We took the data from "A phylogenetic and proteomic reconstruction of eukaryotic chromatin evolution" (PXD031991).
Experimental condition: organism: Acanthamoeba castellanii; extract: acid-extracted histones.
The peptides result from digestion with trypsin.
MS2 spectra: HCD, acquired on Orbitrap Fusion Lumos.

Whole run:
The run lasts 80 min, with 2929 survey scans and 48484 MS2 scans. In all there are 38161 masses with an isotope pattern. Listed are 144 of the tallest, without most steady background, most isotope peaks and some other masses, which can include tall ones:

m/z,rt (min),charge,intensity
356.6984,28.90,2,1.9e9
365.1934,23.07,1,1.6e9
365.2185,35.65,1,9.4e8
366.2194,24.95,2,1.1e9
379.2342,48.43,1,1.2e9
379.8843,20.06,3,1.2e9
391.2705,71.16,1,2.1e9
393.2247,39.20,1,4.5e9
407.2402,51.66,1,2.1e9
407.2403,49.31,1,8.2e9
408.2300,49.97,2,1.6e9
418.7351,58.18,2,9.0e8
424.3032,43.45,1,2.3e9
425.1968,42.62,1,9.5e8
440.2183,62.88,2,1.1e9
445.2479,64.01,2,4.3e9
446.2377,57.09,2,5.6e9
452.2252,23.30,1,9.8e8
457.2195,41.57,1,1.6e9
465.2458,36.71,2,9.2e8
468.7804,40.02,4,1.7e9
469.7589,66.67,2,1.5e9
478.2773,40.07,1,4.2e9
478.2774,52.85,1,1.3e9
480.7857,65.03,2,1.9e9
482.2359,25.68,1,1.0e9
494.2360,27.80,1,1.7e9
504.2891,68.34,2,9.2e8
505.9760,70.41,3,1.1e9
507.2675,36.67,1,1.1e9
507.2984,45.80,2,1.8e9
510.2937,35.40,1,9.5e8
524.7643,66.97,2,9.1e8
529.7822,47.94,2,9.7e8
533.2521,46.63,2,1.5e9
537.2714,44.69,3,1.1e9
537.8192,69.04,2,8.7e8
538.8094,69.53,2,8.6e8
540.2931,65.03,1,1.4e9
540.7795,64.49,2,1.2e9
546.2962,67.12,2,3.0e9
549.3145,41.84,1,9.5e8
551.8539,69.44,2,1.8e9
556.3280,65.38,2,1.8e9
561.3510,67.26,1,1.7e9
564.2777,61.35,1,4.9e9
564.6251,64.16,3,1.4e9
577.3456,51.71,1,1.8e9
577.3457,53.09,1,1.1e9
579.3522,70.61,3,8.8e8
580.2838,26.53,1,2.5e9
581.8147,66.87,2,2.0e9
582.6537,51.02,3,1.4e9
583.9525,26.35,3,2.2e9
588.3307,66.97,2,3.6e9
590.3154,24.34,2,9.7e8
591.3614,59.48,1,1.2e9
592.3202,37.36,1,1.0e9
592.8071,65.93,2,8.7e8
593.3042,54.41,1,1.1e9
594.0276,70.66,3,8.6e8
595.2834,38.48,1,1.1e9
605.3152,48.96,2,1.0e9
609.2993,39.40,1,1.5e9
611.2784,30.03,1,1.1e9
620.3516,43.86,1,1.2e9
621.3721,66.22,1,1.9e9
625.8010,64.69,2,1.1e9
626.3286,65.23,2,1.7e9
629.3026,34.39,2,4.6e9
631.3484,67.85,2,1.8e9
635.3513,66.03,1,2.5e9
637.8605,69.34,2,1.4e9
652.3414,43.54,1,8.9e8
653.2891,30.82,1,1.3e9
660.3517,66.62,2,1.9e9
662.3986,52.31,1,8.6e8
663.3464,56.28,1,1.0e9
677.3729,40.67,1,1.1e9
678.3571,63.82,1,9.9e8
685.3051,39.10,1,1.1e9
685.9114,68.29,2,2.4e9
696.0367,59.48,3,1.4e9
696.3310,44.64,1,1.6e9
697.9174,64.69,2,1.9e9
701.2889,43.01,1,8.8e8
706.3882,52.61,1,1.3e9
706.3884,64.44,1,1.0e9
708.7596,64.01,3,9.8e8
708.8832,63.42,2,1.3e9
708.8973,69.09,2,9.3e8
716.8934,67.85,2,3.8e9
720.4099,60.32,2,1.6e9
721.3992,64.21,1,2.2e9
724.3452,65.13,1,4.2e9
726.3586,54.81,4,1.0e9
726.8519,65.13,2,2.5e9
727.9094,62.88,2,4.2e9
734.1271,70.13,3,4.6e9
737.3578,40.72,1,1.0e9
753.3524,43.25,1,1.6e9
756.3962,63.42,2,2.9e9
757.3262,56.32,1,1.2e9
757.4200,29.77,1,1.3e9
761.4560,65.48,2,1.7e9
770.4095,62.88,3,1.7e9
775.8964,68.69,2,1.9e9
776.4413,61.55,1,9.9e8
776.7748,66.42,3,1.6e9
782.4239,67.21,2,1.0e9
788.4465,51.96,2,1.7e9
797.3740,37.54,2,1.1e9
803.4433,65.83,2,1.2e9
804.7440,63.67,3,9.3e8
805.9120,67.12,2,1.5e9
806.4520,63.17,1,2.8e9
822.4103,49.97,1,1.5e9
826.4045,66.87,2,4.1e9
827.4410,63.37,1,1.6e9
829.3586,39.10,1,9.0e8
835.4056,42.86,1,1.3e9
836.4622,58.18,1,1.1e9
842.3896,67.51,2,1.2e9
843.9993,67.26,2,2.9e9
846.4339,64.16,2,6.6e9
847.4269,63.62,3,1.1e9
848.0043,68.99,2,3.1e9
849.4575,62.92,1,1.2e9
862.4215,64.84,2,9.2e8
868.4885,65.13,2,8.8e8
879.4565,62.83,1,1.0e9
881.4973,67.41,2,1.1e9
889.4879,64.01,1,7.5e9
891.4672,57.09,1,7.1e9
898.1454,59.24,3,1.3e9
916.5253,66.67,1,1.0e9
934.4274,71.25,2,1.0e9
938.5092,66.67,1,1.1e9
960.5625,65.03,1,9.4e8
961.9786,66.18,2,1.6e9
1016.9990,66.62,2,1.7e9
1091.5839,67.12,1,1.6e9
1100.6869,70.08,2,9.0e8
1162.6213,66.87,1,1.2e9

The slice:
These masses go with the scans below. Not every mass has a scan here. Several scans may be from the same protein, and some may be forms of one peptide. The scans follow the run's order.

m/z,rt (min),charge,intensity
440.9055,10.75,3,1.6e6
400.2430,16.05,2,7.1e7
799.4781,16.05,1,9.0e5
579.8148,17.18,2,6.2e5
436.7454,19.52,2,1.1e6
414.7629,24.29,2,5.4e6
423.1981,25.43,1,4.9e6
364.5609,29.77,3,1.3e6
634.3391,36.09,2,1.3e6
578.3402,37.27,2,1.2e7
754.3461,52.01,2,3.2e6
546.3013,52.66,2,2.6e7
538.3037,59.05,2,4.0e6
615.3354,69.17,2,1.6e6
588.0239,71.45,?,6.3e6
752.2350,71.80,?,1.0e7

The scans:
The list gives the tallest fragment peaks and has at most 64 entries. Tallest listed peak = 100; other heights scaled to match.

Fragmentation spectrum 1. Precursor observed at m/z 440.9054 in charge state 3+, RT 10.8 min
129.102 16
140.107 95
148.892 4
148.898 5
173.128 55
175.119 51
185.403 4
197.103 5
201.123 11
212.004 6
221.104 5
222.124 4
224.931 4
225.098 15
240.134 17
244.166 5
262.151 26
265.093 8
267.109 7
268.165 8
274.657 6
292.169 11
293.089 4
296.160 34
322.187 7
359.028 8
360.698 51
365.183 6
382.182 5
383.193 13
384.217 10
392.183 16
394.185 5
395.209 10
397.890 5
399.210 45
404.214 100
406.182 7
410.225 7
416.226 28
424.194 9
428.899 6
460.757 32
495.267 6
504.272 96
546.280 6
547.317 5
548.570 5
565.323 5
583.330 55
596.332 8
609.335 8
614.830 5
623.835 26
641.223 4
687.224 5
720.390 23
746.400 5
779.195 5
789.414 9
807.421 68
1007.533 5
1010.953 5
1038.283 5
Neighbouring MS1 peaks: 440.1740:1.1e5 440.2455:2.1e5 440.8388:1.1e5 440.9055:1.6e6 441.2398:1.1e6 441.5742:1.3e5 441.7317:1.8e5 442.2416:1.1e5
Candidates, best first:
#1 EK[+56.0262]SISHK[+56.0262]HSR: 0.90
What each peak is: 404.214 is y(6)²⁺ | 504.272 is y(8)²⁺ | 807.421 is y(6) | 173.128 is int(SI-CO) | 583.330 is y(4) | 360.698 is y(5)²⁺ | 175.119 is y(1) | 399.210 is y(3) | 296.160 is b(2)-H2O | 460.757 is y(7)²⁺ | 262.151 is y(2) | 720.390 is y(5) | 225.098 is int(SH) | 383.193 is b(3)-H2O | 201.123 is int(SI) | 292.169 is y(4)²⁺ | 395.209 is y(6)-H2O²⁺ | 789.414 is y(6)-H2O | 596.332 is y(9)²⁺ | 322.187 is int(HK[+56.0262]) | 495.267 is y(8)-H2O²⁺ | 546.280 is int(SHK[+56.0262]H) | 197.103 is int(SH-CO) | 382.182 is y(3)-NH3 | 397.890 is y(9)³⁺ | 565.323 is y(4)-H2O | 1007.533 is y(8)

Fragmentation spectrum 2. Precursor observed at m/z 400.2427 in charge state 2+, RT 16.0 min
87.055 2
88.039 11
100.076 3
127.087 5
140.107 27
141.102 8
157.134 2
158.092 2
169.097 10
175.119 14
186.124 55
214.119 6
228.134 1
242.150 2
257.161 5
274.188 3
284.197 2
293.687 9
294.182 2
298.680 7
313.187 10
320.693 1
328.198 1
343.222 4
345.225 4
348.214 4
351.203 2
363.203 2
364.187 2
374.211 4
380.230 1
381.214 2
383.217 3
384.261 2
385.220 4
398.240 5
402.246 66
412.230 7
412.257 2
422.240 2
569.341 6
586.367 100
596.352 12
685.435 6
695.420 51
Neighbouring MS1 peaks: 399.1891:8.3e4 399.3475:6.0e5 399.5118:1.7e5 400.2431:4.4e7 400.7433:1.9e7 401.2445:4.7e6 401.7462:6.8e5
Candidates, best first:
#1 NVK[+56.0262]GAVR: 0.90
What each peak is: 586.367 is y(5) | 402.246 is y(4) | 186.124 is a(2) | 175.119 is y(1) | 313.187 is b(6)²⁺ | 293.687 is y(5)²⁺ | 214.119 is b(2) | 569.341 is y(5)-NH3 | 685.435 is y(6) | 257.161 is y(2)-NH3 | 398.240 is b(3) | 345.225 is y(3) | 343.222 is y(6)²⁺ | 385.220 is y(4)-NH3 | 274.188 is y(2) | 242.150 is int(K[+56.0262]G) | 158.092 is y(1)-NH3 | 412.257 is int(VK[+56.0262]GA) | 381.214 is b(3)-NH3 | 87.055 is a(1) | 284.197 is int(VK[+56.0262]) | 228.134 is b(4)²⁺ | 328.198 is y(3)-NH3 | 380.230 is b(3)-H2O

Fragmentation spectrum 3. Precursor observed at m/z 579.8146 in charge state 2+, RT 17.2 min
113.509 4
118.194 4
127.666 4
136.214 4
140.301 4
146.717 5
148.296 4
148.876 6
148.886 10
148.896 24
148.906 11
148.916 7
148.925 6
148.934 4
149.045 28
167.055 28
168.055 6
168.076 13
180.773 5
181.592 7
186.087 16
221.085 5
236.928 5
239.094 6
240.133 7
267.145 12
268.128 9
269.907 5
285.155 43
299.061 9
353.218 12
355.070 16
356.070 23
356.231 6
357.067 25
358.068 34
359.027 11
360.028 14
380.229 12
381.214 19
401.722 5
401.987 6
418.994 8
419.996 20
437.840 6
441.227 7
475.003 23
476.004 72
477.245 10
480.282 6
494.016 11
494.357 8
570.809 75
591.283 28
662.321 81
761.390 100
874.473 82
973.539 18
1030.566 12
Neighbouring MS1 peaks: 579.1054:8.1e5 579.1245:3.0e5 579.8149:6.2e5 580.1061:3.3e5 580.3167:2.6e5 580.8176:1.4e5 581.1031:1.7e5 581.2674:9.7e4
Candidates, best first:
#1 QGVIVANQSSR: 0.99
What each peak is: 761.390 is y(7) | 874.473 is y(8) | 662.321 is y(6) | 570.809 is precursor-H2O²⁺ | 285.155 is b(3) | 591.283 is y(5) | 381.214 is b(4)-NH3 | 973.539 is y(9) | 186.087 is b(2) | 168.076 is b(2)-H2O | 1030.566 is y(10) | 267.145 is b(3)-H2O | 380.229 is b(4)-H2O | 477.245 is y(4) | 268.128 is b(3)-NH3 | 480.282 is b(5)-NH3

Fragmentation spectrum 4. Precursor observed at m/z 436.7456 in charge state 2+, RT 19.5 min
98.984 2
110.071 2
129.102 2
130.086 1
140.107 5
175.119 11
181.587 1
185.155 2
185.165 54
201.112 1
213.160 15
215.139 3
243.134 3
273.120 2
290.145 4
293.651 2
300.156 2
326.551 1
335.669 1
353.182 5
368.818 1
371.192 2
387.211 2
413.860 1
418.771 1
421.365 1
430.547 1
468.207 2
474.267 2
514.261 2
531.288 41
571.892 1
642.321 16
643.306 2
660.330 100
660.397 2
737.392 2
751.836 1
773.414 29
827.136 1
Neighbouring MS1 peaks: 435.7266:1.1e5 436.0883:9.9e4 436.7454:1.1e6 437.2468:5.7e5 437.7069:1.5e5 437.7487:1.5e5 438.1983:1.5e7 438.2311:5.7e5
Candidates, best first:
#1 VLEGK[+56.0262]DR: 0.90
What each peak is: 660.330 is y(5) | 185.165 is a(2) | 531.288 is y(4) | 773.414 is y(6) | 642.321 is y(5)-H2O | 213.160 is b(2) | 175.119 is y(1) | 353.182 is int(EGK[+56.0262]-H2O) | 290.145 is y(2) | 243.134 is int(LE) | 215.139 is int(LE-CO) | 474.267 is y(3) | 643.306 is y(5)-NH3 | 387.211 is y(6)²⁺ | 514.261 is y(4)-NH3 | 300.156 is int(K[+56.0262]D) | 371.192 is int(EGK[+56.0262]) | 273.120 is y(2)-NH3

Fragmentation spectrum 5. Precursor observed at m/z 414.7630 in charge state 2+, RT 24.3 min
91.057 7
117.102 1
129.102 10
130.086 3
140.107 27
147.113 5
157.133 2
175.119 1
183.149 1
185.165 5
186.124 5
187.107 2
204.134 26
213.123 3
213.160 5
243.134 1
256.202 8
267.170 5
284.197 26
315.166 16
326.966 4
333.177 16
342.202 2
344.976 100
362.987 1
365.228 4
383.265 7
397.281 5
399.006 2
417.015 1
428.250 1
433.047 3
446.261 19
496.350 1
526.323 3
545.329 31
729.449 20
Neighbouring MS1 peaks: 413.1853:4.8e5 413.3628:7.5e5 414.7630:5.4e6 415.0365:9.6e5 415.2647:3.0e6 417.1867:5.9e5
Candidates, best first:
#1 VK[+56.0262]VLEGK: 0.90
What each peak is: 545.329 is y(5) | 284.197 is b(2) | 204.134 is y(2) | 729.449 is y(6) | 446.261 is y(4) | 315.166 is y(3)-H2O | 333.177 is y(3) | 129.102 is y(1)-H2O | 256.202 is a(2) | 383.265 is b(3) | 397.281 is int(K[+56.0262]VL) | 185.165 is int(VL-CO) | 267.170 is b(2)-NH3 | 213.160 is int(VL) | 186.124 is y(2)-H2O | 147.113 is y(1) | 365.228 is y(6)²⁺ | 130.086 is y(1)-NH3 | 526.323 is int(K[+56.0262]VLE) | 342.202 is int(VLE) | 187.107 is y(2)-NH3 | 428.250 is y(4)-H2O | 243.134 is int(LE) | 496.350 is b(4)

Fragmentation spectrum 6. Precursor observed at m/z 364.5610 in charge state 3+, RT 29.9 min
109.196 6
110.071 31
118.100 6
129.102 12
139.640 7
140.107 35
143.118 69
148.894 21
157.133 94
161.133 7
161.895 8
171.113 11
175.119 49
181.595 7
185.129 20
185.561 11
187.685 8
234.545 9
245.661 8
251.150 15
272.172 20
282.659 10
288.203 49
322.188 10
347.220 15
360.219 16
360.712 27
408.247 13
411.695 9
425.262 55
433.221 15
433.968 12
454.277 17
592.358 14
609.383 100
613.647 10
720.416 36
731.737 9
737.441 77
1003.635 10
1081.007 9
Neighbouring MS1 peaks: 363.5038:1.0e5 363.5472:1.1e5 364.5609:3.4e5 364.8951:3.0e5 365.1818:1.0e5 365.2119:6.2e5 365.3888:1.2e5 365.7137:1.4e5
Candidates, best first:
#1 ALGLQK[+56.0262]HLR: 0.90
What each peak is: 609.383 is y(4) | 157.133 is a(2) | 737.441 is y(5) | 143.118 is int(LG-CO) | 425.262 is y(3) | 175.119 is y(1) | 288.203 is y(2) | 720.416 is y(5)-NH3 | 110.071 is imm. H | 360.712 is y(5)-NH3²⁺ | 185.129 is b(2) | 454.277 is y(7)²⁺ | 251.150 is int(HL) | 592.358 is y(4)-NH3 | 171.113 is int(LG) | 322.188 is int(K[+56.0262]H)

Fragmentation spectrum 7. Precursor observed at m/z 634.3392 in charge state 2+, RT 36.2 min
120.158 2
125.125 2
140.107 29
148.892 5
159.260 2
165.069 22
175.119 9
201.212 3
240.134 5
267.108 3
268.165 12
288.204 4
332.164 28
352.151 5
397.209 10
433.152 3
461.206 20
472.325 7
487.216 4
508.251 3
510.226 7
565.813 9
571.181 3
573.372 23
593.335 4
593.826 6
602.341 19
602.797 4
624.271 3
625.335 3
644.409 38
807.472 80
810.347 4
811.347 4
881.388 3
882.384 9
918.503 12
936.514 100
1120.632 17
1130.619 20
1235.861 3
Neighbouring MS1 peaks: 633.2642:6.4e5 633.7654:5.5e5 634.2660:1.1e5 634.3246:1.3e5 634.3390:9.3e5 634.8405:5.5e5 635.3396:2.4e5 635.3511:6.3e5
Candidates, best first:
#1 M[+15.9949]K[+56.0262]EYATK[+56.0262]IR: 0.90
What each peak is: 936.514 is y(7) | 807.472 is y(6) | 644.409 is y(5) | 332.164 is b(2) | 573.372 is y(4) | 461.206 is b(3) | 602.341 is precursor-CH4SO²⁺ | 1120.632 is y(8) | 268.165 is b(2)-CH4SO | 918.503 is y(7)-H2O | 397.209 is b(3)-CH4SO | 175.119 is y(1) | 472.325 is y(3) | 288.204 is y(2) | 625.335 is precursor-H2O²⁺ | 624.271 is b(4)

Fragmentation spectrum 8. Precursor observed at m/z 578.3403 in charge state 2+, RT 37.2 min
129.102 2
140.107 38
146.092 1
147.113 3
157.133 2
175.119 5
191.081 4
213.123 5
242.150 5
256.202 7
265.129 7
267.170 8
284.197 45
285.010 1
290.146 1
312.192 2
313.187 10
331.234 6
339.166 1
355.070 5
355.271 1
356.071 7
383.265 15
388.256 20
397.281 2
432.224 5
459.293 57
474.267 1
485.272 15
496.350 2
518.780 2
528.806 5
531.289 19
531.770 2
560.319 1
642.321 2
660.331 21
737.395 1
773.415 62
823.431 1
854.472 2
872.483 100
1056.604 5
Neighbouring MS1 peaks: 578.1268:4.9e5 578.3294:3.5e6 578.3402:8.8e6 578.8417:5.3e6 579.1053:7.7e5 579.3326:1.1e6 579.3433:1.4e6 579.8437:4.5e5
Compared with scan 4, the neutral mass is about 283.19 Da heavier. Recurring here: scan 4's y(1), y(2), y(3), y(4), y(5) and y(6). Shifted by that mass, divided by the ion's charge: scan 4's b(2) to 496.350 (b(4) here), y(6)²⁺ to 528.806 (y(8)²⁺ here).
Candidates, best first:
#1 VK[+56.0262]VLEGK[+56.0262]DR: 0.90
What each peak is: 872.483 is y(7) | 773.415 is y(6) | 284.197 is b(2) | 660.331 is y(5) | 531.289 is y(4) | 383.265 is b(3) | 267.170 is b(2)-NH3 | 256.202 is a(2) | 175.119 is y(1) | 528.806 is y(8)²⁺ | 242.150 is int(GK[+56.0262]) | 1056.604 is y(8) | 642.321 is y(5)-H2O | 854.472 is y(7)-H2O | 397.281 is int(K[+56.0262]VL) | 496.350 is b(4) | 290.146 is y(2) | 355.271 is a(3) | 474.267 is y(3)

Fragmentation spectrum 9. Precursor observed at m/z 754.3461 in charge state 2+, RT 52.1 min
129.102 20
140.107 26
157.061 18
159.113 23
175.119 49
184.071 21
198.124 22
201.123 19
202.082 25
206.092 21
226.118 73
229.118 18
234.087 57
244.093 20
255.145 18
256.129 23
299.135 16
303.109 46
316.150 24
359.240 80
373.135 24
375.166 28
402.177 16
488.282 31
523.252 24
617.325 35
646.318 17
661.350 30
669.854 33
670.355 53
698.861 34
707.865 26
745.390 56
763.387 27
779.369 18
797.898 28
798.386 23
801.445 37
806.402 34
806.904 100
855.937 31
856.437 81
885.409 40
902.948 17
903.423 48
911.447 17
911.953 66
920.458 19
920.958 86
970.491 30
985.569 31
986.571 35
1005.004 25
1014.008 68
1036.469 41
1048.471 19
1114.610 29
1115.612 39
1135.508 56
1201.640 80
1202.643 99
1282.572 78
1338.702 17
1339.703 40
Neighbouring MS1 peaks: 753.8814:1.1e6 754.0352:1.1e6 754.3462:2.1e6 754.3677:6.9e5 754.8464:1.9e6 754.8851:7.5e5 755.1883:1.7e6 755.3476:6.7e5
Candidates, best first:
#1 PQFSYSFQNFDK: 0.90
What each peak is: 1282.572 is y(10) | 226.118 is b(2) | 1135.508 is y(9) | 885.409 is y(7) | 523.252 is y(4) | 198.124 is a(2) | 129.102 is y(1)-H2O | 1048.471 is y(8)

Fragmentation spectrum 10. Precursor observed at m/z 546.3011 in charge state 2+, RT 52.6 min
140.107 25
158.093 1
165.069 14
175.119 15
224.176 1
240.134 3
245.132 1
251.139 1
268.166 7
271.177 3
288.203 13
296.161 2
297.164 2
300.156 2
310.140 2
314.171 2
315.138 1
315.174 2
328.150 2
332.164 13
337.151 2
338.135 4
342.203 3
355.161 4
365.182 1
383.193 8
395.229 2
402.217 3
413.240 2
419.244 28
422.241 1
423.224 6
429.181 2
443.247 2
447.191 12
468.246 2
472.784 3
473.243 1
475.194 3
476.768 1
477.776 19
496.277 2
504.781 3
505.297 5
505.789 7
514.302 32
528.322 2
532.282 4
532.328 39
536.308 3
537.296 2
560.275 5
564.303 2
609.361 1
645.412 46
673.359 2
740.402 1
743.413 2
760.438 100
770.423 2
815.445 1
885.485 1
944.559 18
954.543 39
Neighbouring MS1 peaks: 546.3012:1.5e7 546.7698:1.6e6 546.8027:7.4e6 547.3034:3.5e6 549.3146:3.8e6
Candidates, best first:
#1 M[+15.9949]K[+56.0262]DILMLR: 0.90
What each peak is: 760.438 is y(6) | 645.412 is y(5) | 532.328 is y(4) | 514.302 is precursor-CH4SO²⁺ | 419.244 is y(3) | 944.559 is y(7) | 175.119 is y(1) | 288.203 is y(2) | 332.164 is b(2) | 447.191 is b(3) | 383.193 is b(3)-CH4SO | 268.166 is b(2)-CH4SO | 560.275 is b(4) | 532.282 is a(4) | 271.177 is y(2)-NH3 | 472.784 is y(7)²⁺ | 402.217 is y(3)-NH3 | 342.203 is int(DIL) | 673.359 is b(5) | 743.413 is y(6)-NH3 | 496.277 is b(4)-CH4SO | 413.240 is int(K[+56.0262]DI) | 537.296 is precursor-H2O²⁺ | 300.156 is int(K[+56.0262]D) | 429.181 is b(3)-H2O | 245.132 is int(LM) | 315.138 is b(2)-NH3 | 473.243 is int(DILM) | 740.402 is b(6)-CH4SO | 158.093 is y(1)-NH3 | 609.361 is b(5)-CH4SO

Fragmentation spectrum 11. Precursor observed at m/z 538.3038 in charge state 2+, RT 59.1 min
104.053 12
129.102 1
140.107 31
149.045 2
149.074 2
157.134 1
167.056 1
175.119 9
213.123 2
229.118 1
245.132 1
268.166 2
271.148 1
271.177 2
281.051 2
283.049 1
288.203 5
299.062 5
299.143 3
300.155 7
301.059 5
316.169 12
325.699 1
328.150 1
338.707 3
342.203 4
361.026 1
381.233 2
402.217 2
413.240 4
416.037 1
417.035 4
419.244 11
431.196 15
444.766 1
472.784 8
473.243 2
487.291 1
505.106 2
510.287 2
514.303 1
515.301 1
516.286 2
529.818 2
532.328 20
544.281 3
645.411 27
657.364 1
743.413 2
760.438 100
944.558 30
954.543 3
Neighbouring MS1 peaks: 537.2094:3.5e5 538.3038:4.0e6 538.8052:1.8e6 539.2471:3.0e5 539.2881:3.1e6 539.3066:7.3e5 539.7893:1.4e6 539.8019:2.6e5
Relative to scan 10, the neutral mass is about 15.99 Da lighter. The peaks in common include scan 10's y(1), y(2), y(3), y(4), y(5), y(6), y(7) and y(7)²⁺. Moved by the same mass: that scan's b(2) to 316.169, b(3) to 431.196, b(4) to 544.281, b(5) to 657.364.
Candidates, best first:
#1 MK[+56.0262]DILMLR: 0.90
What each peak is: 760.438 is y(6) | 944.558 is y(7) | 645.411 is y(5) | 532.328 is y(4) | 431.196 is b(3) | 104.053 is imm. M | 316.169 is b(2) | 419.244 is y(3) | 175.119 is y(1) | 472.784 is y(7)²⁺ | 300.155 is int(K[+56.0262]D) | 288.203 is y(2) | 342.203 is int(DIL) | 413.240 is int(K[+56.0262]DI) | 299.143 is b(2)-NH3 | 544.281 is b(4) | 402.217 is y(3)-NH3 | 271.177 is y(2)-NH3 | 473.243 is int(DILM) | 516.286 is a(4) | 743.413 is y(6)-NH3 | 657.364 is b(5) | 229.118 is int(DI) | 515.301 is y(4)-NH3 | 245.132 is int(LM)

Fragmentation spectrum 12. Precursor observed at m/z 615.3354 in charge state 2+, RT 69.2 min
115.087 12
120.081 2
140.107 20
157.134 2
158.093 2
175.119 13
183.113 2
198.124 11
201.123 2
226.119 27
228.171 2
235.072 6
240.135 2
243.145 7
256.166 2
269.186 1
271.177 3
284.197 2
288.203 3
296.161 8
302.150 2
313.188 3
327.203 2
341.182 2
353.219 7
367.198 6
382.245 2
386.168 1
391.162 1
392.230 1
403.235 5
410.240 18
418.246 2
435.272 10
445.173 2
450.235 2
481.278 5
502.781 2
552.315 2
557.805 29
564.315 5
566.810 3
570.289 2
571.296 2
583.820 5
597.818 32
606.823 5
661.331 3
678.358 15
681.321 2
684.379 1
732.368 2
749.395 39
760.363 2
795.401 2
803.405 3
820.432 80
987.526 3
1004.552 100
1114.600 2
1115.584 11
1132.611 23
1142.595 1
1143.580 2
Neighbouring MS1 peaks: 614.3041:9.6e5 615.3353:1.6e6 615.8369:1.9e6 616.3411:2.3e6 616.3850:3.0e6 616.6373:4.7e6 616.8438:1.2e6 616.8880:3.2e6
Candidates, best first:
#1 PQK[+56.0262]AANEFLR: 0.90
What each peak is: 1004.552 is y(8) | 820.432 is y(7) | 749.395 is y(6) | 557.805 is y(9)-H2O²⁺ | 226.119 is b(2) | 1132.611 is y(9) | 410.240 is b(3) | 678.358 is y(5) | 175.119 is y(1) | 1115.584 is y(9)-NH3 | 198.124 is a(2) | 435.272 is y(3) | 564.315 is y(4) | 481.278 is b(4) | 606.823 is precursor-NH3²⁺ | 313.188 is int(QK[+56.0262]) | 288.203 is y(2) | 566.810 is y(9)²⁺ | 803.405 is y(7)-NH3 | 987.526 is y(8)-NH3 | 661.331 is y(5)-NH3 | 271.177 is y(2)-NH3 | 1114.600 is y(9)-H2O | 120.081 is imm. F | 732.368 is y(6)-NH3 | 795.401 is b(7) | 382.245 is a(3) | 418.246 is y(3)-NH3 | 502.781 is y(8)²⁺ | 228.171 is int(K[+56.0262]A-CO) | 327.203 is int(K[+56.0262]AA) | 256.166 is int(K[+56.0262]A) | 158.093 is y(1)-NH3 | 552.315 is b(5) | 386.168 is int(AANE) | 392.230 is b(3)-H2O | 391.162 is int(NEF)

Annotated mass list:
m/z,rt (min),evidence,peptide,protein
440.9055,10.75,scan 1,EK[+56.0262]SISHK[+56.0262]HSR,rpl22p
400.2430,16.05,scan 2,NVK[+56.0262]GAVR,rps28e
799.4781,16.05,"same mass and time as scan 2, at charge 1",NVK[+56.0262]GAVR,rps28e
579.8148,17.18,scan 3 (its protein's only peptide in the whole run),QGVIVANQSSR,rpoE' (rests on one peptide)
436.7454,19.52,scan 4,VLEGK[+56.0262]DR,rps28e
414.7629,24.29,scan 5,VK[+56.0262]VLEGK,rps28e
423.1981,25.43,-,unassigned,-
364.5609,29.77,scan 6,ALGLQK[+56.0262]HLR,rps15p
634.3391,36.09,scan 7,M[+15.9949]K[+56.0262]EYATK[+56.0262]IR,Uncharacterized protein (A0A060HCI6)
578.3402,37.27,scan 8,VK[+56.0262]VLEGK[+56.0262]DR,rps28e
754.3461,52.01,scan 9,PQFSYSFQNFDK,rpl22p
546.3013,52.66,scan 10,M[+15.9949]K[+56.0262]DILMLR,rps28e
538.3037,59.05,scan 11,MK[+56.0262]DILMLR,rps28e
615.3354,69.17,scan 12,PQK[+56.0262]AANEFLR,rpl22p
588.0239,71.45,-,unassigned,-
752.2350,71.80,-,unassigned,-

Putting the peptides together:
- Scans 1, 9 and 12: 3 peptides of Large ribosomal subunit protein uL22 (rpl22p, A0A060HD96, Nitrososphaera viennensis). These scans cover residues 4-15, 25-34 and 87-96 of its 159 residues.
- Scans 2, 4, 5, 8, 10 and 11: 5 peptides of Small ribosomal subunit protein eS28 (rps28e, A0A060HNZ5, Nitrososphaera viennensis). These scans cover residues 33-41 and 48-62 of its 72 residues.